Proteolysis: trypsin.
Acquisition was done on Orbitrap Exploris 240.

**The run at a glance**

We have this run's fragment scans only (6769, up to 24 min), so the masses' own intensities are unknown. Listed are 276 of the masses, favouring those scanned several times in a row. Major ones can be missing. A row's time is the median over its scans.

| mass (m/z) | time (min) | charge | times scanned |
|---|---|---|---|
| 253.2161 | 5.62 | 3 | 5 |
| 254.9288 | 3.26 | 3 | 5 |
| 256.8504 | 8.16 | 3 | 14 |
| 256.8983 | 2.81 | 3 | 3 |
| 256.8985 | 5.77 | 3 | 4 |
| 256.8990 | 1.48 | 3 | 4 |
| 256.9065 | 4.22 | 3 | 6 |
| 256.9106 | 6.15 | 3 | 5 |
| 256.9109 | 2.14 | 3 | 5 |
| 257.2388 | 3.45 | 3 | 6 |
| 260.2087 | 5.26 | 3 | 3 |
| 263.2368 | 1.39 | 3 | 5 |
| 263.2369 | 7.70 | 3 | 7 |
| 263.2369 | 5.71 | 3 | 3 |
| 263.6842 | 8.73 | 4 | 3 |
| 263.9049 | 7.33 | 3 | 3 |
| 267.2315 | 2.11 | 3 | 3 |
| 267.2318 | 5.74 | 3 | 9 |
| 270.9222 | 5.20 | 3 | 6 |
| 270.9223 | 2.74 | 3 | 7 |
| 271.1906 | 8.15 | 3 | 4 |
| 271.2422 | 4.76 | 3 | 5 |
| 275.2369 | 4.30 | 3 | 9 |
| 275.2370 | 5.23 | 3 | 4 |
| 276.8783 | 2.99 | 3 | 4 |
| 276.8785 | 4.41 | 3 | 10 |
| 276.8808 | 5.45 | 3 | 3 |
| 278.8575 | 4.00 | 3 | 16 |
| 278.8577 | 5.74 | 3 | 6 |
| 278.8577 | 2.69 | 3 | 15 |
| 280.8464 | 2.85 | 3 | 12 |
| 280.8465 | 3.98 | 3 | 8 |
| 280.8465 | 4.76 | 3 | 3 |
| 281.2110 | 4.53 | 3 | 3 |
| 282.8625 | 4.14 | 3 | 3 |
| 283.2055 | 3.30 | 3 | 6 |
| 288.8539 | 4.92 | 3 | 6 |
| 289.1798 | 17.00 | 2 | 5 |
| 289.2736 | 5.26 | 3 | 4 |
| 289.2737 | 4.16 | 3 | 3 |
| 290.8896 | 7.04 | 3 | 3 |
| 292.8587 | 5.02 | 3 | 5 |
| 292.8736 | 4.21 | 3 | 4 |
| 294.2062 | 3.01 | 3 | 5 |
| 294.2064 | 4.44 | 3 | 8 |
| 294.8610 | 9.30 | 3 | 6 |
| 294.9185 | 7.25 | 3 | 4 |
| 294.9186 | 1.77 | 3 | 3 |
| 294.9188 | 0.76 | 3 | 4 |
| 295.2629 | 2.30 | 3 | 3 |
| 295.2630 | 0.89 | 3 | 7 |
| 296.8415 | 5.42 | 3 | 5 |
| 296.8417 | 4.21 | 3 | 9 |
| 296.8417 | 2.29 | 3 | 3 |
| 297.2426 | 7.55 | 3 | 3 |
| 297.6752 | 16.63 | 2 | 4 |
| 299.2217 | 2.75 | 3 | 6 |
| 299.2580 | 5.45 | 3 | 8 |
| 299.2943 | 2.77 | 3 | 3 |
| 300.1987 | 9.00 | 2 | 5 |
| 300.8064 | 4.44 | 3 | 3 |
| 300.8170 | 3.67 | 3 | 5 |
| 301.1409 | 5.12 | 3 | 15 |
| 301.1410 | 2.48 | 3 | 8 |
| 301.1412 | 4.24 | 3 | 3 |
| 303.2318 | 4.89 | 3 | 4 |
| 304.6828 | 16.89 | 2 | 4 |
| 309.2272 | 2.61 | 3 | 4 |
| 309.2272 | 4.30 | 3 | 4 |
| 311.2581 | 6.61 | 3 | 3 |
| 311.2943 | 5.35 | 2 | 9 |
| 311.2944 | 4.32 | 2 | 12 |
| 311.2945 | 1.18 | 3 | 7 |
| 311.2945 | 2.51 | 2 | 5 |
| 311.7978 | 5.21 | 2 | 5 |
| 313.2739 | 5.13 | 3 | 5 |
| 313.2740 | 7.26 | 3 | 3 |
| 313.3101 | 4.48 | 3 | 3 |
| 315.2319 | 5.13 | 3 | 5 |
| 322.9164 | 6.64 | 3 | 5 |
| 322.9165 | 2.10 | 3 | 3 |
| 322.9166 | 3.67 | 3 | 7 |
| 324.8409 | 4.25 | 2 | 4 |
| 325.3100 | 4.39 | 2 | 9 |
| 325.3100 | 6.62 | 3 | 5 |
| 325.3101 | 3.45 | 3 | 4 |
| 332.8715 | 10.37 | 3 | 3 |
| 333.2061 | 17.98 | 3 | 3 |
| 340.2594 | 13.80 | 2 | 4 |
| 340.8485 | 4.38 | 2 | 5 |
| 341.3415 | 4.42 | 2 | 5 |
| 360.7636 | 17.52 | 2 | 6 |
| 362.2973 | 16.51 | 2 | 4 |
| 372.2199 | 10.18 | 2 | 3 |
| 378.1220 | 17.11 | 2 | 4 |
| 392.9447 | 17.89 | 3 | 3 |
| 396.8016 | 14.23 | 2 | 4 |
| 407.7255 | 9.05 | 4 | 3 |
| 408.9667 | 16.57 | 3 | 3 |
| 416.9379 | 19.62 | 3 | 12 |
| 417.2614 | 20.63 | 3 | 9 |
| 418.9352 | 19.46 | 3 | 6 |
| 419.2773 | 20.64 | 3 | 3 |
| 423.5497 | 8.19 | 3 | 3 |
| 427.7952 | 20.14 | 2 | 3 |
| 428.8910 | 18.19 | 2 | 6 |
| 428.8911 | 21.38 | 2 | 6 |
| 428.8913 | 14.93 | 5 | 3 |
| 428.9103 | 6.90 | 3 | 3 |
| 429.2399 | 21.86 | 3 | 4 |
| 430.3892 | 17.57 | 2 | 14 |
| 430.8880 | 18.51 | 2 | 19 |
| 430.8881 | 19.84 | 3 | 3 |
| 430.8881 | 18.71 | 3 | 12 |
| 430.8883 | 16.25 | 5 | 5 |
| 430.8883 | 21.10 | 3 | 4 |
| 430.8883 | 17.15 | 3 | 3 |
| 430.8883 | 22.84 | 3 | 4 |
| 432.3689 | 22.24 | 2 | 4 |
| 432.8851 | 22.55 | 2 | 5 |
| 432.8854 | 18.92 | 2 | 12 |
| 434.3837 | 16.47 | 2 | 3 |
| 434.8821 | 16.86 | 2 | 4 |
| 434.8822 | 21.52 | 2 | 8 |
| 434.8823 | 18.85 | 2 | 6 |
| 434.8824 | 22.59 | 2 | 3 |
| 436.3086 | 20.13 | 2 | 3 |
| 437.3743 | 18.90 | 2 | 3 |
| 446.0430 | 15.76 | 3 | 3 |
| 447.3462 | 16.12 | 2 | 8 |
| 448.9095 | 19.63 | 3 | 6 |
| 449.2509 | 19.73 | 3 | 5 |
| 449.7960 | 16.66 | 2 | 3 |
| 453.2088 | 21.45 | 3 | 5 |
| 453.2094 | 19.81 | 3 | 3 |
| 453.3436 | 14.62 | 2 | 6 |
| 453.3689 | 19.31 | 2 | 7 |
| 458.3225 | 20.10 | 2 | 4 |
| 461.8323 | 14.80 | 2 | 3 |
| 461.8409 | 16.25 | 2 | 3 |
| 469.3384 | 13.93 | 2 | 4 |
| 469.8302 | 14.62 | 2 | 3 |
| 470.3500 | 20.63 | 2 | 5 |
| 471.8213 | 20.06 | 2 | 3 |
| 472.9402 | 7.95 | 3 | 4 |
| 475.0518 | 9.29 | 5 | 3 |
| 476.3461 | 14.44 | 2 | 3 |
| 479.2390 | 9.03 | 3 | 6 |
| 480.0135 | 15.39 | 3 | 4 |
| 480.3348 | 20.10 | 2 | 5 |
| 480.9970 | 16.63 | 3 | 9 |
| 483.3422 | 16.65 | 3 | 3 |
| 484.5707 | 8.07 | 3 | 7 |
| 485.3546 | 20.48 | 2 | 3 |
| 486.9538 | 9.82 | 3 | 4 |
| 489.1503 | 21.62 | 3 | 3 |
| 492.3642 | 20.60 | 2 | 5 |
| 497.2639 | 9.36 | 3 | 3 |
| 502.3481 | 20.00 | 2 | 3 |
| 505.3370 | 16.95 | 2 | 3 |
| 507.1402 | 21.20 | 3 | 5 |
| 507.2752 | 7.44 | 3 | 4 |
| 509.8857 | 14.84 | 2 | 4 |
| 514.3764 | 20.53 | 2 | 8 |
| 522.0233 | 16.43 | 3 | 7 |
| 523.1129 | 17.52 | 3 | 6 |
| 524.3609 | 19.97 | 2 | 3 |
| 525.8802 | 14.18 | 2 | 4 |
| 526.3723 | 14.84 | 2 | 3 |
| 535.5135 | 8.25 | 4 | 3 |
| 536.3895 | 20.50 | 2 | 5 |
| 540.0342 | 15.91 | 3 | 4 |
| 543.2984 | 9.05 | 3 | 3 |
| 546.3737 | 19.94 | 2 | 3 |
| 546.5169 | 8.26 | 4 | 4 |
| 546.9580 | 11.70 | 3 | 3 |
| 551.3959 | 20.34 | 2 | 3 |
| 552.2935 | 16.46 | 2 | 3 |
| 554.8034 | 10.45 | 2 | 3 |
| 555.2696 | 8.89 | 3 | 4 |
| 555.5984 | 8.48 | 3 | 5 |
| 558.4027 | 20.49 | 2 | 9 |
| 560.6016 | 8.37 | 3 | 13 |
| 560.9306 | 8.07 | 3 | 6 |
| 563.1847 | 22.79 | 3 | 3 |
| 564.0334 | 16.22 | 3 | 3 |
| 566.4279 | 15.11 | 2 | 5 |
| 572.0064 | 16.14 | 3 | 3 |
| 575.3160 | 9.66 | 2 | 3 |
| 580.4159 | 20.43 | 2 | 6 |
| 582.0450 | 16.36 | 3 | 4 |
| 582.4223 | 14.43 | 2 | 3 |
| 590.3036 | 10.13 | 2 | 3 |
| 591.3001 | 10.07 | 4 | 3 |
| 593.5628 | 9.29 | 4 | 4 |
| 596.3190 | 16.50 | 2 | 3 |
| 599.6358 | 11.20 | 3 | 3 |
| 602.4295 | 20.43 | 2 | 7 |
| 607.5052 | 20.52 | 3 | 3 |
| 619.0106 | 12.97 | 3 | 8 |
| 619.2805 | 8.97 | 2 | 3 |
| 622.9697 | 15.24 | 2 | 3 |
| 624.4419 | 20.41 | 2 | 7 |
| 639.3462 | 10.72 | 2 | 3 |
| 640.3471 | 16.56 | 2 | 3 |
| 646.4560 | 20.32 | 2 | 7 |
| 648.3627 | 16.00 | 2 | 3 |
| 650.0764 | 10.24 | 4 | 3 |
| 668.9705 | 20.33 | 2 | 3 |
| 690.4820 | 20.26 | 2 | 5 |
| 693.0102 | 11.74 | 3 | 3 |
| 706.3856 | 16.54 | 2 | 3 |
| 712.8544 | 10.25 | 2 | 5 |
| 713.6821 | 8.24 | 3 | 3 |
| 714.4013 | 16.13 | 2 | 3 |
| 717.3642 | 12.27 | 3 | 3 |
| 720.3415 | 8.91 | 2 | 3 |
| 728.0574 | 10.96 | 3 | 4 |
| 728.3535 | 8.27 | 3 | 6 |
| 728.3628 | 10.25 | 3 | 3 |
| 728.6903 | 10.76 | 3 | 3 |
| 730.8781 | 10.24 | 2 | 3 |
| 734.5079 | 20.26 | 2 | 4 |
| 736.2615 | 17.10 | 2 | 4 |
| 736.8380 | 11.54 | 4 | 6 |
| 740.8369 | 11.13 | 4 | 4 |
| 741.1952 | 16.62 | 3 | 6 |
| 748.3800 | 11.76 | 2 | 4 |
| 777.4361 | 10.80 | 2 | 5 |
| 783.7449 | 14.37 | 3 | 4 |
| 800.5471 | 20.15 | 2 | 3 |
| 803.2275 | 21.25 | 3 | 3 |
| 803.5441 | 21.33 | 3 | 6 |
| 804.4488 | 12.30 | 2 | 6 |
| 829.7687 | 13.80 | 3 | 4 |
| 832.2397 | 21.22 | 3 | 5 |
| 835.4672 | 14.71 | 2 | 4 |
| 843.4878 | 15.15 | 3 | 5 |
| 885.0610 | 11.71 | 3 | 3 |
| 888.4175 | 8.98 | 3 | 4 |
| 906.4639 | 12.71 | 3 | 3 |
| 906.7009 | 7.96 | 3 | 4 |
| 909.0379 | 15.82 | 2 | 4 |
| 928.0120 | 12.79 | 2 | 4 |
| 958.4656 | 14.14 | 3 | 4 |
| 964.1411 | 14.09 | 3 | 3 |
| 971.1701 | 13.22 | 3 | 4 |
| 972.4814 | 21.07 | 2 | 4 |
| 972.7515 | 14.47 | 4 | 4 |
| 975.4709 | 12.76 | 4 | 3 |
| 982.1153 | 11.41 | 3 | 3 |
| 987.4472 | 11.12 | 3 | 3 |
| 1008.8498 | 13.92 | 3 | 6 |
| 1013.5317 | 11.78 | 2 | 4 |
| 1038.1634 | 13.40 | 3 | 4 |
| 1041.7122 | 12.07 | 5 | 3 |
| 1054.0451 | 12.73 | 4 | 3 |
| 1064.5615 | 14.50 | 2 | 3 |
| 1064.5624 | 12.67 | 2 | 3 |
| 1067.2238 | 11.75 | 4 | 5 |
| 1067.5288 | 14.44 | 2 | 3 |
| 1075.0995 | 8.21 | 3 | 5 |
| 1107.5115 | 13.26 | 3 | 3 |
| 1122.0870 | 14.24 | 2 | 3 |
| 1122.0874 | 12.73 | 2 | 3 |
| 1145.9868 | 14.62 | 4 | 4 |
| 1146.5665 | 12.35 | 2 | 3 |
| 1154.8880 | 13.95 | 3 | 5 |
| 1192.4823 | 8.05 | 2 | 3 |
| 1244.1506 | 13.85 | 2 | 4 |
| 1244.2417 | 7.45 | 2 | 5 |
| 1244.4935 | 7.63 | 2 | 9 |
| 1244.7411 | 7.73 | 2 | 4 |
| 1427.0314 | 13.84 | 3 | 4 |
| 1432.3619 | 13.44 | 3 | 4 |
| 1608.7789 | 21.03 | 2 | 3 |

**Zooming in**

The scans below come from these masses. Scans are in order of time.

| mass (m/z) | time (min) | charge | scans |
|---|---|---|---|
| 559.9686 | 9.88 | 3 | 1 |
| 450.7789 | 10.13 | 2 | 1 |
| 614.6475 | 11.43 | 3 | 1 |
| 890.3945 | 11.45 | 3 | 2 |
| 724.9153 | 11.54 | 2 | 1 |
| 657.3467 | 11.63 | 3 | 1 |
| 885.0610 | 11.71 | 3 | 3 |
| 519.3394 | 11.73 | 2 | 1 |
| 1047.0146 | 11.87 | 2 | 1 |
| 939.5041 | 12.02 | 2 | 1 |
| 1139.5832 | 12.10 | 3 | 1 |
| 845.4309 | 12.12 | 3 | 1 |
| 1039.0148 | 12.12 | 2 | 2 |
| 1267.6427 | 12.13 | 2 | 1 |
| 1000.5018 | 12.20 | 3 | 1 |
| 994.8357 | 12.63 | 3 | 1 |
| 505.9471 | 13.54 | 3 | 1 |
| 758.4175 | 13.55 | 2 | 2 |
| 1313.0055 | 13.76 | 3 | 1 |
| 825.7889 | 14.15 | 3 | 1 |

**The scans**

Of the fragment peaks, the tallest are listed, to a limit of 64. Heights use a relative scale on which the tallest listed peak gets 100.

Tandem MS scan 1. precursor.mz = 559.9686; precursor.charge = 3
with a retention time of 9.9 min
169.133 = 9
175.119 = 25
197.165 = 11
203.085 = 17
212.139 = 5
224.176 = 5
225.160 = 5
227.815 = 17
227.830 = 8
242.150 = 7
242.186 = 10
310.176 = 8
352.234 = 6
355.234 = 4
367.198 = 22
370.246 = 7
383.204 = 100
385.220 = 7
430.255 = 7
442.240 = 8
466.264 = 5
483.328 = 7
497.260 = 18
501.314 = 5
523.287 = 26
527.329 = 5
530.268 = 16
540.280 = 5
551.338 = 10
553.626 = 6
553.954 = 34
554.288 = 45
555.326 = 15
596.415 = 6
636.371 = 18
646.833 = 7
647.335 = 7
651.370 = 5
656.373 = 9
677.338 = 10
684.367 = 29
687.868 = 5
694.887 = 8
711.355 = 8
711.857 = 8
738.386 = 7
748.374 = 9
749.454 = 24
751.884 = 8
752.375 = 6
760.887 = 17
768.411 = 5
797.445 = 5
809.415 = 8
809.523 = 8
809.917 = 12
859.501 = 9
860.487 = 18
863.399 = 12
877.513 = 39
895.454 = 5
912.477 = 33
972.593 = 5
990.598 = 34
Matched peaks: 175.119 is y1 | 383.204 is y6++ | 385.220 is b3 | 442.240 is b4 | 497.260 is y8++ | 527.329 is a5 | 530.268 is y4-NH3 | 553.626 is p-H2O+++ | 553.954 is p-NH3+++ | 554.288 is p-NH3+++ iso1 | 555.326 is b5 | 646.833 is y11++ | 647.335 is y11++ iso1 | 656.373 is a6 | 677.338 is y5-NH3 | 684.367 is b6 | 711.355 is y12++ | 711.857 is y12++ iso1 | 748.374 is y6-NH3 | 751.884 is b13++ | 752.375 is y13-NH3++ | 760.887 is y13++ | 797.445 is b7 | 863.399 is y7-NH3 | 895.454 is b8-NH3 | 912.477 is b8
Ranked matches:
  RVEGLEIDAFSRER as its M+1 isotope (confidence 90%)

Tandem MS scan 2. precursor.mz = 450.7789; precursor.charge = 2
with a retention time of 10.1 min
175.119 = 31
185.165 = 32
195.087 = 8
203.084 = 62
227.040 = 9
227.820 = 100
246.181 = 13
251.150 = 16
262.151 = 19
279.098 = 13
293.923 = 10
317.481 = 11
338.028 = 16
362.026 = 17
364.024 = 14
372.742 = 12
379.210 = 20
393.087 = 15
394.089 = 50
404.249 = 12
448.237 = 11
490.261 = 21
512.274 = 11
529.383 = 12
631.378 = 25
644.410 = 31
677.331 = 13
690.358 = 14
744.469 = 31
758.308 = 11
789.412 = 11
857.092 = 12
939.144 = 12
Matched peaks: 246.181 is y2 | 372.742 is y7++ | 404.249 is y4 | 631.378 is y6 | 744.469 is y7
Ranked matches:
  GVLNISAVK (confidence 90%)

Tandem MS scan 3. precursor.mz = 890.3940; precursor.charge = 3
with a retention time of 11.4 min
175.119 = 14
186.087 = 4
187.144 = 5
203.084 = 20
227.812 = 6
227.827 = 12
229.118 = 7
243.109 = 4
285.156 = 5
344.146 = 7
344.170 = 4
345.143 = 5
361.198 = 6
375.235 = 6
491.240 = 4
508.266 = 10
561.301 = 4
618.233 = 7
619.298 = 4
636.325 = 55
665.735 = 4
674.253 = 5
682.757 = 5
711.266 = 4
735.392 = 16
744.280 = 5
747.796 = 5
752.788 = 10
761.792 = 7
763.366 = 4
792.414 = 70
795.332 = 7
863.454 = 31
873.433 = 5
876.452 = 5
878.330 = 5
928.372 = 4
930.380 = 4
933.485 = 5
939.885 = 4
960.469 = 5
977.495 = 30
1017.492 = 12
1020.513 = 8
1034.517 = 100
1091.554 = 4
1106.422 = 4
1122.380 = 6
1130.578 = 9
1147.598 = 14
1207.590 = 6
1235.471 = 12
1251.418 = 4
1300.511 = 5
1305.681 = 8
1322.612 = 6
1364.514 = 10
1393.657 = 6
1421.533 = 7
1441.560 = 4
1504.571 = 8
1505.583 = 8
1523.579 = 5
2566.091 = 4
Matched peaks: 175.119 is y1 | 186.087 is NA internal | 229.118 is b2 | 243.109 is GNA internal | 285.156 is LGN internal | 344.146 is b3 | 344.170 is y2-NH3 | 361.198 is y2 | 491.240 is y3-NH3 | 508.266 is y3 | 618.233 is b10++ | 619.298 is y5-NH3 | 636.325 is y5 | 674.253 is b11-NH3++ | 682.757 is b11++ | 711.266 is b12++ | 735.392 is y6 | 752.788 is b13-H2O++ | 761.792 is b13++ | 792.414 is y7 | 863.454 is y8 | 878.330 is b7 | 930.380 is b17-H2O++ | 960.469 is y9-NH3 | 977.495 is y9 | 1017.492 is y10-NH3 | 1034.517 is y10 | 1106.422 is b9 | 1130.578 is y11-NH3 | 1147.598 is y11 | 1235.471 is b10 | 1300.511 is b11-CH4SO | 1305.681 is y13 | 1364.514 is b11 | 1421.533 is b12 | 1504.571 is b13-H2O | 1505.583 is b13-H2O iso1
Ranked matches:
  LDDM(ox)SYHNNEEGTLGNAGVGAFWR (confidence 98%)
Looks chimeric with: INSAADDASGMAIADSLR, 2+, precursor 889.42. Ions: 375.235 is y3 | 561.301 is y5 | 933.485 is y9 | 1020.513 is y10 | 1091.554 is y11

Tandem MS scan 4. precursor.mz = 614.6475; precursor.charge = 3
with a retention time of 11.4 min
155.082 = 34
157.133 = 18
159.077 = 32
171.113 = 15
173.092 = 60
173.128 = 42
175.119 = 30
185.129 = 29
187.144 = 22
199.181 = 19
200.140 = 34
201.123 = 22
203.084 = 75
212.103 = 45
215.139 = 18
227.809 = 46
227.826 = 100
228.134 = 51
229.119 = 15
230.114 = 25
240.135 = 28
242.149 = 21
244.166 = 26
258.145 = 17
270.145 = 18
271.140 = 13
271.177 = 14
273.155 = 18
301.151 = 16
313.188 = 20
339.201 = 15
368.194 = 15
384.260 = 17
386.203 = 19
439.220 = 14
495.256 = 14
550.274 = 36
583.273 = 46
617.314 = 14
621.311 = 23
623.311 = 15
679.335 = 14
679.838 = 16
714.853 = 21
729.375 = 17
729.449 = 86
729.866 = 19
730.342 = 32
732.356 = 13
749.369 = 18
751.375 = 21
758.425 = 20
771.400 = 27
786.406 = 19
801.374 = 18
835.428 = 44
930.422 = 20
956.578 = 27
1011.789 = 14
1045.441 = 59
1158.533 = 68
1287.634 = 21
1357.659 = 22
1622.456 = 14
Matched peaks: 155.082 is b2-H2O | 173.092 is b2 | 212.103 is b3-H2O | 230.114 is b3 | 242.149 is GAL internal | 258.145 is y2-H2O | 271.177 is AAK internal | 273.155 is a4 | 301.151 is b4 | 313.188 is GALA internal | 384.260 is LAAK internal | 439.220 is y3 | 583.273 is y5 | 679.335 is y12++ | 679.838 is y12++ iso1 | 714.853 is y13++ | 730.342 is y6 | 771.400 is y14++ | 801.374 is y7 | 835.428 is y16++ | 930.422 is y8 | 1045.441 is y9 | 1158.533 is y10 | 1357.659 is y12
Ranked matches:
  ATGALAAKIDEAFGSYEK (confidence 99%)

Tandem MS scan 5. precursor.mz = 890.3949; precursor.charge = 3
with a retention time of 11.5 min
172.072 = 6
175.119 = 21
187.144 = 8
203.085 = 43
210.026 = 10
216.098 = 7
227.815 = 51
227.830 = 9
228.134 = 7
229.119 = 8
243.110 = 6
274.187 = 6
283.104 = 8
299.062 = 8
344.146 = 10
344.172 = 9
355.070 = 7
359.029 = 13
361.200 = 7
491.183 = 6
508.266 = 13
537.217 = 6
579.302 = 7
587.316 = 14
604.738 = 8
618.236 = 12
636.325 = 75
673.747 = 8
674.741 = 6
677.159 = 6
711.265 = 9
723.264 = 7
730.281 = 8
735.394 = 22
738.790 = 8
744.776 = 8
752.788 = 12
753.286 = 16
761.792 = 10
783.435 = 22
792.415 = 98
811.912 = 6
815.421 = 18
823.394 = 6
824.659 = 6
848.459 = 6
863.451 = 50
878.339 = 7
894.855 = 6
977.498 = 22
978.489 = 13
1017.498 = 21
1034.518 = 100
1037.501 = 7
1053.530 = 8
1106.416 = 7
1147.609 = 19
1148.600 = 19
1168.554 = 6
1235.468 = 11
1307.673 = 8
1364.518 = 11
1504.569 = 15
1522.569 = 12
Same precursor as scan 3 and at about the same time. Recurring here: that scan's y3, y5, y6, y7, y8, y9, y10 and y11.
Matched peaks: 172.072 is GN internal | 175.119 is y1 | 228.134 is AGV internal | 229.119 is b2 | 243.110 is GNA internal | 344.146 is b3 | 344.172 is y2-NH3 | 361.200 is y2 | 491.183 is b4 | 508.266 is y3 | 579.302 is y4 | 618.236 is b10++ | 636.325 is y5 | 673.747 is b11-H2O++ | 711.265 is b12++ | 723.264 is b6-H2O | 735.394 is y6 | 752.788 is b13-H2O++ | 753.286 is b13-NH3++ | 761.792 is b13++ | 792.415 is y7 | 863.451 is y8 | 878.339 is b7 | 894.855 is b16-H2O++ | 977.498 is y9 | 1017.498 is y10-NH3 | 1034.518 is y10 | 1106.416 is b9 | 1147.609 is y11 | 1235.468 is b10 | 1364.518 is b11 | 1504.569 is b13-H2O | 1522.569 is b13
Ranked matches:
  LDDM(ox)SYHNNEEGTLGNAGVGAFWR (confidence 99%)

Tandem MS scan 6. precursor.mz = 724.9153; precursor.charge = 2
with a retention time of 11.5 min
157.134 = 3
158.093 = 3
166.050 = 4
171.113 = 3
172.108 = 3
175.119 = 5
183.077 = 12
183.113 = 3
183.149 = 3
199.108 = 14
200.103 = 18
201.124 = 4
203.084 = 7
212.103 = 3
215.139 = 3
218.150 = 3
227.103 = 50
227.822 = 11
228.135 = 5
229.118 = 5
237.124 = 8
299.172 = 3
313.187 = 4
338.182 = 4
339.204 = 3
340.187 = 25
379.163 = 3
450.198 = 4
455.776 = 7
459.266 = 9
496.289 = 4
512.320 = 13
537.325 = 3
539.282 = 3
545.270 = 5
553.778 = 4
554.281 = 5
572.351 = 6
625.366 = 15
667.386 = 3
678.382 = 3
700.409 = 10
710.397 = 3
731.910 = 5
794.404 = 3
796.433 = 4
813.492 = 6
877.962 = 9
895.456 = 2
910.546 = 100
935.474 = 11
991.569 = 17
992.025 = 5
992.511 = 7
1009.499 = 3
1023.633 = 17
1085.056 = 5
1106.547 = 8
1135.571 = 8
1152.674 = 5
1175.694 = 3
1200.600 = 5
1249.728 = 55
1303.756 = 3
Matched peaks: 158.093 is y1-NH3 | 171.113 is IG internal | 172.108 is a2 | 175.119 is y1 | 183.077 is b2-NH3 | 199.108 is PE-CO internal | 200.103 is b2 | 227.103 is PE internal | 228.135 is IGG internal | 299.172 is QIG internal | 339.204 is PIQ internal | 340.187 is PEL internal | 455.776 is y9++ | 459.266 is y5 | 512.320 is y10++ | 539.282 is b5 | 572.351 is y6 | 625.366 is y12++ | 678.382 is PELPIQ internal | 700.409 is y7 | 813.492 is y8 | 910.546 is y9 | 1023.633 is y10 | 1152.674 is y11 | 1249.728 is y12
Ranked matches:
  AQPELPIQIGGGIR (confidence 99%)

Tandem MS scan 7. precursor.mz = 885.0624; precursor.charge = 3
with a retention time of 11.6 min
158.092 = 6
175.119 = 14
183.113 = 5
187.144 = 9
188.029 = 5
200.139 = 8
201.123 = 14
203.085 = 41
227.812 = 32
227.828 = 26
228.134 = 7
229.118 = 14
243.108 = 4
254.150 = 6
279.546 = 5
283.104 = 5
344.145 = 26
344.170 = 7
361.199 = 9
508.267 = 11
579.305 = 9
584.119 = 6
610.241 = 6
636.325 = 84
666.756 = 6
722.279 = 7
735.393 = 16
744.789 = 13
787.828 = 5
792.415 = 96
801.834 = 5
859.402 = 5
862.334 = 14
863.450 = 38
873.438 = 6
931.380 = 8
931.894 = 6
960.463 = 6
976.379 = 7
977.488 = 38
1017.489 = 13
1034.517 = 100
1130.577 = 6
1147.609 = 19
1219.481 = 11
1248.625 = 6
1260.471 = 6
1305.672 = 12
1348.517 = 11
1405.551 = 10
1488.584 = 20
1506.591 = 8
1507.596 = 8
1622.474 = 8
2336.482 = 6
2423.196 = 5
Against scan 3, the neutral mass is about 15.99 Da lighter. Shared peaks include scan 3's y5, y6, y7, y8, y9, y10, y11 and y13. Moved by the same mass, divided by the ion's charge: that scan's b7 to 862.334, b10 to 1219.481, b10++ to 610.241, b11 to 1348.517, b12 to 1405.551.
Matched peaks: 158.092 is y1-NH3 | 175.119 is y1 | 201.123 is a2 | 228.134 is AGV internal | 229.118 is b2 | 243.108 is GNA internal | 344.145 is b3 | 344.170 is y2-NH3 | 361.199 is y2 | 508.267 is y3 | 579.305 is y4 | 610.241 is b10++ | 636.325 is y5 | 735.393 is y6 | 744.789 is b13-H2O++ | 792.415 is y7 | 801.834 is b14-NH3++ | 862.334 is b7 | 863.450 is y8 | 931.380 is b17++ | 960.463 is y9-NH3 | 976.379 is b8 | 977.488 is y9 | 1017.489 is y10-NH3 | 1034.517 is y10 | 1130.577 is y11-NH3 | 1147.609 is y11 | 1219.481 is b10 | 1248.625 is y12 | 1305.672 is y13 | 1348.517 is b11 | 1405.551 is b12 | 1488.584 is b13-H2O | 1506.591 is b13 | 1507.596 is b13 iso1
Ranked matches:
  LDDMSYHNNEEGTLGNAGVGAFWR (confidence 99%)

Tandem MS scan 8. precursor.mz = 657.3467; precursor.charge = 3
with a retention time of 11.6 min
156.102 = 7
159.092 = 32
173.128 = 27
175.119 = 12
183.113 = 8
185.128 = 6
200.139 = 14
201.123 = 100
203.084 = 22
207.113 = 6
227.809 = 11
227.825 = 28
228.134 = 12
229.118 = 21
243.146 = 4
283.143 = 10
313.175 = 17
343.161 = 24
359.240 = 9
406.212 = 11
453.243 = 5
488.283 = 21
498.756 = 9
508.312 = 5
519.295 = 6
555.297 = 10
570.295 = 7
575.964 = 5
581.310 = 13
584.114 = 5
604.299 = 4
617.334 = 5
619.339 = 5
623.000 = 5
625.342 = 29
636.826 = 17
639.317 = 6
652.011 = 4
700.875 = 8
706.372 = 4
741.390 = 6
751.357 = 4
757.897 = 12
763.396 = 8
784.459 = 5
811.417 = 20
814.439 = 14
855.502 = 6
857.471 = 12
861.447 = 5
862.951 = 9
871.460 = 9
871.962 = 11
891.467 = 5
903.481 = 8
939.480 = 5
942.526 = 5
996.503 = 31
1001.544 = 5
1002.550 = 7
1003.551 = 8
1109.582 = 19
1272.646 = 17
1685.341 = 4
Matched peaks: 159.092 is W immonium | 175.119 is y1 | 185.128 is IA internal | 200.139 is IN-CO internal | 201.123 is a2 | 228.134 is IN internal | 229.118 is b2 | 243.146 is NK internal | 313.175 is y5++ | 343.161 is b3 | 359.240 is y3 | 406.212 is y6++ | 488.283 is y4 | 498.756 is y8++ | 519.295 is LNKY internal | 555.297 is y9++ | 581.310 is y14+++ | 625.342 is y5 | 636.826 is y10++ | 700.875 is y11++ | 757.897 is y12++ | 811.417 is y6 | 814.439 is y13++ | 861.447 is b7 | 871.460 is y14++ | 871.962 is y14++ iso1 | 939.480 is y7 | 996.503 is y8 | 1109.582 is y9 | 1272.646 is y10
Ranked matches:
  DINLNKYLGQWHEIAR (confidence 99%)
Looks chimeric with: SILKADGQQSSAYLTFLK, 3+, precursor 657.36. Ions: 508.312 is y4 | 784.459 is y6 | 855.502 is y7 | 942.526 is y8

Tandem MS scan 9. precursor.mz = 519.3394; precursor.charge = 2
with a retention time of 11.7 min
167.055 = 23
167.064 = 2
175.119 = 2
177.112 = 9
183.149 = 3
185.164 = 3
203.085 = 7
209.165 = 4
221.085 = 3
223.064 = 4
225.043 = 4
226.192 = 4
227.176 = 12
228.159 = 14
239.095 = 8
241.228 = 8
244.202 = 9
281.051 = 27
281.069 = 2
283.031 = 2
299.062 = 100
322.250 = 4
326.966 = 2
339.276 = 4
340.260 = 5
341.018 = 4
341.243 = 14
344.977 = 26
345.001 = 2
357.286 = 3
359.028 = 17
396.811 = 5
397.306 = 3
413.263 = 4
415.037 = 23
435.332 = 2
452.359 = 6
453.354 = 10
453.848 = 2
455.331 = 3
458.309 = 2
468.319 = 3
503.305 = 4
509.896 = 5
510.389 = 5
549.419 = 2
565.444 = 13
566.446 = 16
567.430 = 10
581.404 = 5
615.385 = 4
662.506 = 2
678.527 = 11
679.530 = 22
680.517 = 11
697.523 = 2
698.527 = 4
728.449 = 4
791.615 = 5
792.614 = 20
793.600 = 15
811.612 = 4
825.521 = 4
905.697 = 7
Matched peaks: 175.119 is y1 | 185.164 is a2 | 413.263 is y7++ | 615.385 is y5 | 825.521 is y7
Ranked matches:
  IVPIEVIVR (confidence 90%)

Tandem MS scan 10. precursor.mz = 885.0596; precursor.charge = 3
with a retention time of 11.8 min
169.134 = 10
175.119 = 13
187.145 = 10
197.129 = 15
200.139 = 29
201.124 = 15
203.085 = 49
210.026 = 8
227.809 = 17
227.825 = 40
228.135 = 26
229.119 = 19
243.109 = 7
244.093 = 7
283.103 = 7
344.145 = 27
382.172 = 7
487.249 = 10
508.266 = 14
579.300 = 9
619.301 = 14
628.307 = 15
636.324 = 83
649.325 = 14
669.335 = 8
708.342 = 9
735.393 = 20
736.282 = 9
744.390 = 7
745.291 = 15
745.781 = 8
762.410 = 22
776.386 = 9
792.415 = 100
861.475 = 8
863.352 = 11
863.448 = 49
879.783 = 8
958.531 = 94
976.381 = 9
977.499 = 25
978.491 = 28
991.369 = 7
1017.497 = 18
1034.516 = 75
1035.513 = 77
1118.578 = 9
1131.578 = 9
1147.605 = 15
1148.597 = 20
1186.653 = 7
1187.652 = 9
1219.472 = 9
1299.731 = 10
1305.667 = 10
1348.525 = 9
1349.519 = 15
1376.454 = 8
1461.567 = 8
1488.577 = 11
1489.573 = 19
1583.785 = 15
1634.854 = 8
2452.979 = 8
The same precursor as scan 7 and at about the same time. Recurring here: scan 7's y5, y6, y7, y8, y9, y10, y11 and y13.
Matched peaks: 175.119 is y1 | 201.124 is a2 | 228.135 is AGV internal | 229.119 is b2 | 243.109 is GNA internal | 244.093 is NE internal | 344.145 is b3 | 508.266 is y3 | 579.300 is y4 | 619.301 is y5-NH3 | 636.324 is y5 | 735.393 is y6 | 792.415 is y7 | 863.448 is y8 | 976.381 is b8 | 977.499 is y9 | 1017.497 is y10-NH3 | 1034.516 is y10 | 1035.513 is y10 iso1 | 1147.605 is y11 | 1219.472 is b10 | 1305.667 is y13 | 1348.525 is b11 | 1488.577 is b13-H2O | 1489.573 is b13-H2O iso1
Ranked matches:
  LDDMSYHNNEEGTLGNAGVGAFWR (confidence 99%)

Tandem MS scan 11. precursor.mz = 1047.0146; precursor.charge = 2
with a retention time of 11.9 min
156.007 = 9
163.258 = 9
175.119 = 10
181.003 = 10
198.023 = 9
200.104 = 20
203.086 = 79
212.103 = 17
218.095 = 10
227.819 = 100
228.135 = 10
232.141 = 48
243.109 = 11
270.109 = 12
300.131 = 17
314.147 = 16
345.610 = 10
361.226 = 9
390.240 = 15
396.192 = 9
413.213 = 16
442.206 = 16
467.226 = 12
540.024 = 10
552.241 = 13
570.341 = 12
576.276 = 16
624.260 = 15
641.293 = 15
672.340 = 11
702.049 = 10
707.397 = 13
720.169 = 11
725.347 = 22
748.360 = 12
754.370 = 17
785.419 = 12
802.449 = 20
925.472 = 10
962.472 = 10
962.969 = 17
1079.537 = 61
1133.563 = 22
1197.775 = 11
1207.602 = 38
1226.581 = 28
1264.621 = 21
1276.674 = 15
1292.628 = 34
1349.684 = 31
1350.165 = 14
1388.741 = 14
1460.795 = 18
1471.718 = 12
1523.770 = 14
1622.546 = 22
Matched peaks: 212.103 is b2 | 552.241 is b6-H2O | 624.260 is b7-NH3 | 641.293 is b7 | 725.347 is y6 | 754.370 is b8 | 925.472 is y8 | 1079.537 is y10 | 1226.581 is y11 | 1388.741 is y13-CH4SO | 1523.770 is y14
Ranked matches:
  NPDGSVALIM(ox)PGSITFDTNK (confidence 90%)

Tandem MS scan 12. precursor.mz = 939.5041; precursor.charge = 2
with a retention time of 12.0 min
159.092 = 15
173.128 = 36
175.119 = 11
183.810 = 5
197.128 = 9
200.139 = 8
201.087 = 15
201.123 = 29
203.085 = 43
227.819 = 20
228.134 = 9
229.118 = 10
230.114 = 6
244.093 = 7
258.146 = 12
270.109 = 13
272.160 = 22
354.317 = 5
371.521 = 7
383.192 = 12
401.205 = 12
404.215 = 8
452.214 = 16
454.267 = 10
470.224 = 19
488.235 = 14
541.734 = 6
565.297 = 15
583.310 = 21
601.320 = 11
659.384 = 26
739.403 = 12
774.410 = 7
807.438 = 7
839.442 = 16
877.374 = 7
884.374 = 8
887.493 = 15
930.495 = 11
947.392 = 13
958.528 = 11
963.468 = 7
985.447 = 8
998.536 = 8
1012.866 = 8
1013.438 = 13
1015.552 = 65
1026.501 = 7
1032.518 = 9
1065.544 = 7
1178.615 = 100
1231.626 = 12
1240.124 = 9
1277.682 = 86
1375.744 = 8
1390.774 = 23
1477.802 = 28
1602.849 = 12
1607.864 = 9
Matched peaks: 173.128 is a2 | 200.139 is VQ-CO internal | 201.087 is AE internal | 201.123 is b2 | 228.134 is VQ internal | 229.118 is LD internal | 258.146 is y2-H2O | 272.160 is b3 | 383.192 is b4-H2O | 401.205 is b4 | 404.215 is y3 | 470.224 is b5-H2O | 488.235 is b5 | 583.310 is b6-H2O | 601.320 is b6 | 659.384 is y5 | 739.403 is y13++ | 774.410 is y6 | 839.442 is y15++ | 887.493 is y7 | 930.495 is p-H2O++ | 958.528 is y8 | 998.536 is y9-NH3 | 1015.552 is y9 | 1178.615 is y10 | 1277.682 is y11 | 1390.774 is y12 | 1477.802 is y13 | 1602.849 is b15
Ranked matches:
  SIAESIVYGALDRVQEK (confidence 99%)

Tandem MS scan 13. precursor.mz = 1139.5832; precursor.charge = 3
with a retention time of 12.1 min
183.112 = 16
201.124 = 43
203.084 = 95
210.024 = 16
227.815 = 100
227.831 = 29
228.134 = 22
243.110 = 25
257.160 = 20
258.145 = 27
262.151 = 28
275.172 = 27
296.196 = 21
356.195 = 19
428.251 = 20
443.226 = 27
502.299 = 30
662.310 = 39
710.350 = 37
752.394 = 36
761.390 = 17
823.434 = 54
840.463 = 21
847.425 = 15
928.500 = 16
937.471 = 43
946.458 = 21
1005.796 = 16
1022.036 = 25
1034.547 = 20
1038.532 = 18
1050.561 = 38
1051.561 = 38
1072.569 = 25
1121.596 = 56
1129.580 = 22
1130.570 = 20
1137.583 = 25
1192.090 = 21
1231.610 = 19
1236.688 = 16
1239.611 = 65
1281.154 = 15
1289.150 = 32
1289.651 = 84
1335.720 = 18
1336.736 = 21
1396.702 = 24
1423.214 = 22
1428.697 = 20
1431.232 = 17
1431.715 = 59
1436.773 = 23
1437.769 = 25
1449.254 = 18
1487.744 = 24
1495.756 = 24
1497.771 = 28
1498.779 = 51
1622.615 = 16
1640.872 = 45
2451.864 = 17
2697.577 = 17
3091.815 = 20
Matched peaks: 183.112 is b2-H2O | 201.124 is b2 | 257.160 is y2-H2O | 258.145 is y2-NH3 | 275.172 is y2 | 296.196 is b3-H2O | 356.195 is LNQ internal | 428.251 is b4 | 443.226 is SLNQ internal | 502.299 is y4 | 710.350 is b7-NH3 | 752.394 is y6 | 823.434 is y7 | 840.463 is b8 | 928.500 is y17++ | 937.471 is y8 | 1050.561 is y9 | 1051.561 is y9 iso1 | 1121.596 is y10 | 1129.580 is y21++ | 1239.611 is y23++ | 1289.150 is y24++ | 1289.651 is y24++ iso1 | 1335.720 is y12 | 1431.232 is y27++ | 1436.773 is y13 | 1437.769 is y13 iso1 | 1640.872 is y15
Ranked matches:
  ISLNQGNIVGYDTGESKGFTTLALNASYNIQK (confidence 99%)

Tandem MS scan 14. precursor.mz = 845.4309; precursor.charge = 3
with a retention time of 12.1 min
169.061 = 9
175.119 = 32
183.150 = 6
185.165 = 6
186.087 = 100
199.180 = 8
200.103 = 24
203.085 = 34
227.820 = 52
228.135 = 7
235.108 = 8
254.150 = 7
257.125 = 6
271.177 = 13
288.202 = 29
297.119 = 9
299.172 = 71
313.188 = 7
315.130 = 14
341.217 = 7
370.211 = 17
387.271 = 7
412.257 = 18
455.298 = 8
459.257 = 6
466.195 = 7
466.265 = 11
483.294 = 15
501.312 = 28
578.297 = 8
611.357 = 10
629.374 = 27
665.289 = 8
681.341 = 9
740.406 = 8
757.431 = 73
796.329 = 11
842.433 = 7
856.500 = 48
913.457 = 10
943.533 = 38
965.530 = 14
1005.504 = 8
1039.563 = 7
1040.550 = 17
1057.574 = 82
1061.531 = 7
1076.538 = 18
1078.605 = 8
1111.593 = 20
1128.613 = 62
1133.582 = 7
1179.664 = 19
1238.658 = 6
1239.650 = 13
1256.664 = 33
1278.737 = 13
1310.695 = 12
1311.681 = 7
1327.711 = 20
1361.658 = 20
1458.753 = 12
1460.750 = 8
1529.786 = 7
Matched peaks: 169.061 is b2-NH3 | 175.119 is y1 | 186.087 is b2 | 200.103 is AQ internal | 203.085 is AM internal | 228.135 is NI internal | 235.108 is YA internal | 257.125 is QQ internal | 271.177 is a3 | 288.202 is y2 | 299.172 is b3 | 313.188 is LAQ internal | 341.217 is NIL internal | 387.271 is y3 | 412.257 is b4 | 455.298 is a5 | 466.265 is b5-NH3 | 483.294 is b5 | 501.312 is y4 | 611.357 is b6 | 629.374 is y5 | 740.406 is y6-NH3 | 757.431 is y6 | 842.433 is b9 | 856.500 is y7 | 943.533 is y8 | 1005.504 is b10 | 1039.563 is y9-H2O | 1040.550 is y9-NH3 | 1057.574 is y9 | 1076.538 is b11 | 1111.593 is y10-NH3 | 1128.613 is y10 | 1238.658 is y11-H2O | 1239.650 is y11-NH3 | 1256.664 is y11 | 1327.711 is y12 | 1458.753 is y13 | 1529.786 is y14
Ranked matches:
  ANILAQSGSYAMAQANSVQQNVLR (confidence 99%)

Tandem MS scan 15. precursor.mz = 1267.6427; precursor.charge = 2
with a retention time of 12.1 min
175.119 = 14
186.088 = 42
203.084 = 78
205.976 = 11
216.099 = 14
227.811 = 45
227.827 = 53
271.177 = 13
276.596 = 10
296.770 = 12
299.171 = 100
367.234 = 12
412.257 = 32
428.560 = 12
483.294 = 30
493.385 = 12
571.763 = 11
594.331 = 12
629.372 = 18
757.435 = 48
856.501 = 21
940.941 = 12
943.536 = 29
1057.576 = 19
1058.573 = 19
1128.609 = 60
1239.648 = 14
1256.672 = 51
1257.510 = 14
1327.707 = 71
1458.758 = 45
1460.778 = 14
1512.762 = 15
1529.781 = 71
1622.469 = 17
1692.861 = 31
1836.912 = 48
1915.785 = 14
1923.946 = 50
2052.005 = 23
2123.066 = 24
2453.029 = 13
The same neutral mass as scan 14, in a different charge state and at about the same time. The peaks in common include that scan's y7, y8, y9, y10, y11, y12, y13 and y14.
Matched peaks: 175.119 is y1 | 186.088 is b2 | 203.084 is AM internal | 216.099 is QS internal | 271.177 is a3 | 299.171 is b3 | 412.257 is b4 | 483.294 is b5 | 594.331 is b6-NH3 | 629.372 is y5 | 757.435 is y6 | 856.501 is y7 | 943.536 is y8 | 1057.576 is y9 | 1058.573 is y9 iso1 | 1128.609 is y10 | 1239.648 is y11-NH3 | 1256.672 is y11 | 1327.707 is y12 | 1458.758 is y13 | 1512.762 is y14-NH3 | 1529.781 is y14 | 1692.861 is y15 | 1836.912 is y17 | 1923.946 is y18 | 2052.005 is y19
Ranked matches:
  ANILAQSGSYAMAQANSVQQNVLR (confidence 99%)

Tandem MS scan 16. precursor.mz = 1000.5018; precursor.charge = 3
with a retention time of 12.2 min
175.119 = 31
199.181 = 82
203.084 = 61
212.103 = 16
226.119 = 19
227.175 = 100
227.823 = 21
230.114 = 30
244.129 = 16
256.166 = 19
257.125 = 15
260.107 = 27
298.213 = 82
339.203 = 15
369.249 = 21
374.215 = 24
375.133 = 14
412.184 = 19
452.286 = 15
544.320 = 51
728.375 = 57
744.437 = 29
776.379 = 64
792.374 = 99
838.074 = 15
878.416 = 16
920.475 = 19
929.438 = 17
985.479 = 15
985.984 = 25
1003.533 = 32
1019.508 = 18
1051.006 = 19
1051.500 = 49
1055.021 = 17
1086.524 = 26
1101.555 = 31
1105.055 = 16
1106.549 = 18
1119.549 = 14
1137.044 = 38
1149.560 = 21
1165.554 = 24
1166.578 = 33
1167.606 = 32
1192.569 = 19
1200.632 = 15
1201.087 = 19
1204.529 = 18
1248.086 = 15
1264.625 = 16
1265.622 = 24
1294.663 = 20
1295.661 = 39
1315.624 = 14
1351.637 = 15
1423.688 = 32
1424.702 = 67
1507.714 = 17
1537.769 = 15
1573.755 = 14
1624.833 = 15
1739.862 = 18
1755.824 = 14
Matched peaks: 175.119 is y1 | 199.181 is a2 | 203.084 is AM internal | 212.103 is TQ-H2O internal | 226.119 is AAT-H2O internal | 227.175 is b2 | 230.114 is TQ internal | 244.129 is AAT internal | 256.166 is LAA internal | 257.125 is QQ internal | 298.213 is b3 | 369.249 is b4 | 452.286 is b5-H2O | 728.375 is y6-CH4SO | 792.374 is y6 | 878.416 is y14++ | 920.475 is y7 | 985.479 is y16++ | 985.984 is y16++ iso1 | 1051.006 is y17++ | 1051.500 is y8 | 1086.524 is y18++ | 1101.555 is y9-CH4SO | 1137.044 is y19++ | 1165.554 is y9 | 1192.569 is y20-NH3++ | 1200.632 is b22-NH3++ | 1264.625 is y10 | 1265.622 is y10 iso1 | 1315.624 is y22++ | 1507.714 is y12 | 1755.824 is y14
Ranked matches:
  LLAATQQTAMLTTFNEVNMKPIM(ox)EMR as its M+1 isotope (confidence 55%)
  LLAATQQTAMLTTFNEVNMKPIMEM(ox)R as its M+1 isotope (confidence 40%)

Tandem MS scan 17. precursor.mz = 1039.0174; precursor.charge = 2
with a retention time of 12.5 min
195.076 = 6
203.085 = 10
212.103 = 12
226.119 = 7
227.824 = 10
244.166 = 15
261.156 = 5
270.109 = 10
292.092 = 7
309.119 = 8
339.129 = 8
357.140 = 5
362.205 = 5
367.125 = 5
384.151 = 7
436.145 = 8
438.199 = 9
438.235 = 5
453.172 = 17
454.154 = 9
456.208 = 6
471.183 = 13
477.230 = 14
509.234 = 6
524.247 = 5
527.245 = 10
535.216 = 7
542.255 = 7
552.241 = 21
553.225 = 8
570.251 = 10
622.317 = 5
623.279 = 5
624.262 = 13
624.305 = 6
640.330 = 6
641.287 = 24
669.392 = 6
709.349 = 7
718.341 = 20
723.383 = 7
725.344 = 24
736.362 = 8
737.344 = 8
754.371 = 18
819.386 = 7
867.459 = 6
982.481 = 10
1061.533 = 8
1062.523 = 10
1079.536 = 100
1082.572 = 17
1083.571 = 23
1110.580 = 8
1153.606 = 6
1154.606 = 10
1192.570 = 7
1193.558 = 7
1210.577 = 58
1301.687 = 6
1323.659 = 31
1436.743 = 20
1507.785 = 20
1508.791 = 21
Against scan 11, this peptide measures about 15.99 Da lighter. The peaks in common include that scan's b2, b7, b8, y6 and y10. Shifted by that mass: scan 11's y11 to 1210.577, y14 to 1507.785.
Matched peaks: 195.076 is b2-NH3 | 212.103 is b2 | 261.156 is y2 | 270.109 is PDG internal | 309.119 is b3-H2O | 357.140 is PDGS internal | 362.205 is y3 | 367.125 is b4-NH3 | 384.151 is b4 | 453.172 is b5-H2O | 454.154 is b5-NH3 | 456.208 is PDGSV internal | 471.183 is b5 | 477.230 is y4 | 527.245 is PDGSVA internal | 542.255 is a6 | 552.241 is b6-H2O | 553.225 is b6-NH3 | 570.251 is b6 | 623.279 is b7-H2O | 624.262 is b7-NH3 | 641.287 is b7 | 725.344 is y6 | 736.362 is b8-H2O | 737.344 is b8-NH3 | 754.371 is b8 | 867.459 is b9 | 982.481 is y9 | 1061.533 is y10-H2O | 1079.536 is y10 | 1192.570 is y11-H2O | 1193.558 is y11-NH3 | 1210.577 is y11 | 1323.659 is y12 | 1436.743 is y13 | 1507.785 is y14 | 1508.791 is y14 iso1
Ranked matches:
  NPDGSVALIMPGSITFDTNK (confidence 99%)

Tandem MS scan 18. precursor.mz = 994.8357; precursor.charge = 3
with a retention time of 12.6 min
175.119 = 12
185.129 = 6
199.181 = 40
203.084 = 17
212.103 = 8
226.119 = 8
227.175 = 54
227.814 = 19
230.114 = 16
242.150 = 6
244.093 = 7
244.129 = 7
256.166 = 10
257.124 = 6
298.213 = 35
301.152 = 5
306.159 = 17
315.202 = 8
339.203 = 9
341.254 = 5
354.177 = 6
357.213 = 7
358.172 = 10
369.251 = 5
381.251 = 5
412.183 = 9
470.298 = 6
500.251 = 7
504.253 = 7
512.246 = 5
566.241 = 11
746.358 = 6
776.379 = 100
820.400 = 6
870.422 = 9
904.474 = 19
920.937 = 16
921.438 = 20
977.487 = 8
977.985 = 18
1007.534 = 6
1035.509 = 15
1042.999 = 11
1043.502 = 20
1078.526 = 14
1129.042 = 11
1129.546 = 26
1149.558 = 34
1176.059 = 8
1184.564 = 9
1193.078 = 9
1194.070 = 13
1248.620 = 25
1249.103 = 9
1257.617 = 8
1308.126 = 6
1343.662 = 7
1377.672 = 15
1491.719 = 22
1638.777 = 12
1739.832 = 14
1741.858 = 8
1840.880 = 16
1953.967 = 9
Matched peaks: 175.119 is y1 | 185.129 is LA internal | 199.181 is a2 | 203.084 is AM internal | 212.103 is TQ-H2O internal | 226.119 is AAT-H2O internal | 227.175 is b2 | 230.114 is TQ internal | 244.093 is NE internal | 244.129 is AAT internal | 256.166 is LAA internal | 257.124 is QQ internal | 298.213 is b3 | 301.152 is ATQ internal | 306.159 is y2 | 341.254 is a4 | 357.213 is LAAT internal | 358.172 is TQQ internal | 369.251 is b4 | 470.298 is b5 | 566.241 is y4 | 746.358 is y12++ | 776.379 is y6 | 870.422 is y14++ | 904.474 is y7 | 920.937 is y15++ | 921.438 is y15++ iso1 | 977.487 is y16++ | 977.985 is y16++ iso1 | 1035.509 is y8 | 1042.999 is y17++ | 1043.502 is y17++ iso1 | 1078.526 is y18++ | 1129.042 is y19++ | 1129.546 is y19++ iso1 | 1149.558 is y9 | 1184.564 is y20-NH3++ | 1193.078 is y20++ | 1248.620 is y10 | 1377.672 is y11 | 1491.719 is y12 | 1638.777 is y13 | 1739.832 is y14 | 1840.880 is y15 | 1953.967 is y16
Ranked matches:
  LLAATQQTAMLTTFNEVNMKPIMEMR (confidence 99%)

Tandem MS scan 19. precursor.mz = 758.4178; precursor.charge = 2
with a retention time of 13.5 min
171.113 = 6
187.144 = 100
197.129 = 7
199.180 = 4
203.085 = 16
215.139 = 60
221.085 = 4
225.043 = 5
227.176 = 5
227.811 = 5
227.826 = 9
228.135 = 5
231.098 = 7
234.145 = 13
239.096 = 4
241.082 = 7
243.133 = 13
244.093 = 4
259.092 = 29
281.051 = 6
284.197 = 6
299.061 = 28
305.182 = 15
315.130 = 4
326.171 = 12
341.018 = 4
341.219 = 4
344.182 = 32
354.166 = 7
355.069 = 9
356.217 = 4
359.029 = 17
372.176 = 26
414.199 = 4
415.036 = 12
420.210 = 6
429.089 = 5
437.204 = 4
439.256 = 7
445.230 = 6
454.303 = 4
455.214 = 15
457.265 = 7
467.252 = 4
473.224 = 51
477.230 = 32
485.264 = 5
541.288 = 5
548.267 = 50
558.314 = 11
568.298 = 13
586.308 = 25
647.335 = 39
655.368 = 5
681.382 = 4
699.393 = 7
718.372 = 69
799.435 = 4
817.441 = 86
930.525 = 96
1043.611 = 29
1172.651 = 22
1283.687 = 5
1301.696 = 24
Matched peaks: 171.113 is VA internal | 187.144 is a2 | 197.129 is b2-H2O | 199.180 is II-CO internal | 215.139 is b2 | 227.176 is II internal | 228.135 is VAG internal | 231.098 is EE-CO internal | 234.145 is y2 | 241.082 is EE-H2O internal | 243.133 is LE internal | 244.093 is AGD internal | 259.092 is EE internal | 284.197 is IVA internal | 305.182 is y3 | 315.130 is AGDA internal | 326.171 is b3-H2O | 341.219 is VAVA internal | 344.182 is b3 | 354.166 is LEE-H2O internal | 356.217 is EII internal | 372.176 is LEE internal | 420.210 is y4 | 445.230 is a4 | 455.214 is b4-H2O | 473.224 is b4 | 477.230 is y5 | 485.264 is LEEI internal | 548.267 is y6 | 558.314 is a5 | 568.298 is b5-H2O | 586.308 is b5 | 647.335 is y7 | 681.382 is b6-H2O | 699.393 is b6 | 718.372 is y8 | 799.435 is y9-H2O | 817.441 is y9 | 930.525 is y10 | 1043.611 is y11 | 1172.651 is y12 | 1283.687 is y13-H2O | 1301.696 is y13
Ranked matches:
  TLEEIIVAVAGDASK (confidence 99%)

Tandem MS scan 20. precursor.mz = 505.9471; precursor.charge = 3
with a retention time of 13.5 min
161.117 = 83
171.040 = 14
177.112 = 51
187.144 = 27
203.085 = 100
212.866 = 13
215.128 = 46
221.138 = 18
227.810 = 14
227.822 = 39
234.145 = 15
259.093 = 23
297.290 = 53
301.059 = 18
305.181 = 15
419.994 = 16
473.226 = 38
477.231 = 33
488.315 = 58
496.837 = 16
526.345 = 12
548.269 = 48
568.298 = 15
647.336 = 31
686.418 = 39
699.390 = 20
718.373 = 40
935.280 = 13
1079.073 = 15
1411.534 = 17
The same neutral mass as scan 19, in a different charge state and at about the same time. Recurring here: that scan's b4, b6, y2, y3, y5, y6, y7 and y8.
Matched peaks: 187.144 is a2 | 234.145 is y2 | 305.181 is y3 | 473.226 is b4 | 477.231 is y5 | 548.269 is y6 | 568.298 is b5-H2O | 647.336 is y7 | 699.390 is b6 | 718.373 is y8
Ranked matches:
  TLEEIIVAVAGDASK (confidence 99%)

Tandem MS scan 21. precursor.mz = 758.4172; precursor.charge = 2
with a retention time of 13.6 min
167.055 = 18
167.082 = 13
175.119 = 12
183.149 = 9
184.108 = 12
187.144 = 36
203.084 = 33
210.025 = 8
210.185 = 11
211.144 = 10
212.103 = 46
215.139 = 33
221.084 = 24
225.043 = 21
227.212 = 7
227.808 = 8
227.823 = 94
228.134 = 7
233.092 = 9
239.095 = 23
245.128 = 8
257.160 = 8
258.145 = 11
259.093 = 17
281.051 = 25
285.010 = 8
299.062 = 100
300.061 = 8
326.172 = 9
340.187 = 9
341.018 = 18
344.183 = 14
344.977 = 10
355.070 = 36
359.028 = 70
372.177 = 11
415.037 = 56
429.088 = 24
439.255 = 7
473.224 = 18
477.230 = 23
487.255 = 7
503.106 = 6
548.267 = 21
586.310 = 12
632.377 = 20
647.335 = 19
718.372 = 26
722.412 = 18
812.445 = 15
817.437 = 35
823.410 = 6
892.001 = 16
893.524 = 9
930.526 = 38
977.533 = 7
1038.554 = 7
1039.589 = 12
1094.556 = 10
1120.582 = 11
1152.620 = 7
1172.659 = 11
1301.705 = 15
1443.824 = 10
The same neutral mass as scan 20, at another charge and at about the same time. Shared peaks include scan 20's b4, y5, y6, y7 and y8.
Matched peaks: 187.144 is a2 | 215.139 is b2 | 228.134 is VAG internal | 326.172 is b3-H2O | 344.183 is b3 | 372.177 is LEE internal | 473.224 is b4 | 477.230 is y5 | 548.267 is y6 | 586.310 is b5 | 647.335 is y7 | 718.372 is y8 | 817.437 is y9 | 930.526 is y10 | 1172.659 is y12 | 1301.705 is y13
Ranked matches:
  TLEEIIVAVAGDASK (confidence 99%)

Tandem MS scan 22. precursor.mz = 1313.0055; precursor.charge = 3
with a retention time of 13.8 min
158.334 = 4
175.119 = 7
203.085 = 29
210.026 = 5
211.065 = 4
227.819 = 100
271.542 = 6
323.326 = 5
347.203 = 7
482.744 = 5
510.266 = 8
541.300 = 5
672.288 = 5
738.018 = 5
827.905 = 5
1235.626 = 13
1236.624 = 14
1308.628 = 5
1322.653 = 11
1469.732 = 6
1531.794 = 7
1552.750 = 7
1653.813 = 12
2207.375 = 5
Matched peaks: 175.119 is y1 | 347.203 is y3 | 510.266 is y4 | 541.300 is b5 | 1235.626 is y11 | 1236.624 is y11 iso1 | 1322.653 is y12 | 1469.732 is y13 | 1653.813 is y15
Ranked matches:
  VAIQEISTGITNILTPTSLDESPSFSPNGQMVVYATR (confidence 60%)
  none of these (confidence 40%)

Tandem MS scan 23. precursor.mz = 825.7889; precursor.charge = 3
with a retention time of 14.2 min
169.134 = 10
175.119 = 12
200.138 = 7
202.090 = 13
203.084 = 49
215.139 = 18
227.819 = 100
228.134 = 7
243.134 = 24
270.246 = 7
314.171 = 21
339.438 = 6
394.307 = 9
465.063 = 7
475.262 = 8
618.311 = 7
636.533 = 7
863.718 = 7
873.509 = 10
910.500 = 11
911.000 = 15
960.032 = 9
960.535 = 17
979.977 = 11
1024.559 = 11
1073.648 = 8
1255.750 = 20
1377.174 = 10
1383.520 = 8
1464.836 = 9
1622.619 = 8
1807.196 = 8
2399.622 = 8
Matched peaks: 175.119 is y1 | 215.139 is a2 | 243.134 is b2 | 314.171 is b3 | 475.262 is y5 | 873.509 is y9 | 910.500 is y17++ | 911.000 is y17++ iso1 | 960.032 is y18++ | 960.535 is y18++ iso1 | 1024.559 is y19++
Ranked matches:
  IEALEVENLYEVAKATLISAAAR as its M+1 isotope (confidence 90%)

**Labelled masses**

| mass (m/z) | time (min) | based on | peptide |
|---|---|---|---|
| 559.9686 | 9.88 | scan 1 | RVEGLEIDAFSRER as its M+1 isotope |
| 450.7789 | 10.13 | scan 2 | GVLNISAVK |
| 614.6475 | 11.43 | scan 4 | ATGALAAKIDEAFGSYEK |
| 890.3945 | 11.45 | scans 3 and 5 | LDDM(ox)SYHNNEEGTLGNAGVGAFWR |
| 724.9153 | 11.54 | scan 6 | AQPELPIQIGGGIR |
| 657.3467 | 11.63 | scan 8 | DINLNKYLGQWHEIAR |
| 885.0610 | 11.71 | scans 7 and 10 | LDDMSYHNNEEGTLGNAGVGAFWR |
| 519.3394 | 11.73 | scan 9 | IVPIEVIVR |
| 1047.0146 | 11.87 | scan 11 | NPDGSVALIM(ox)PGSITFDTNK |
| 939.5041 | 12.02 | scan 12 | SIAESIVYGALDRVQEK |
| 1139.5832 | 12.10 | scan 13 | ISLNQGNIVGYDTGESKGFTTLALNASYNIQK |
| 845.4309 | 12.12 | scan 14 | ANILAQSGSYAMAQANSVQQNVLR |
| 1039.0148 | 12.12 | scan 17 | NPDGSVALIMPGSITFDTNK |
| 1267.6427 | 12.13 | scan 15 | ANILAQSGSYAMAQANSVQQNVLR |
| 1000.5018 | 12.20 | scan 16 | LLAATQQTAMLTTFNEVNMKPIM(ox)EMR as its M+1 isotope (site uncertain) |
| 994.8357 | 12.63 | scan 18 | LLAATQQTAMLTTFNEVNMKPIMEMR |
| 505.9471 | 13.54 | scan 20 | TLEEIIVAVAGDASK |
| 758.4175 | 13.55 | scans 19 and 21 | TLEEIIVAVAGDASK |
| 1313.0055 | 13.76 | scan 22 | VAIQEISTGITNILTPTSLDESPSFSPNGQMVVYATR (uncertain) |
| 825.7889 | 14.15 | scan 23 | IEALEVENLYEVAKATLISAAAR as its M+1 isotope |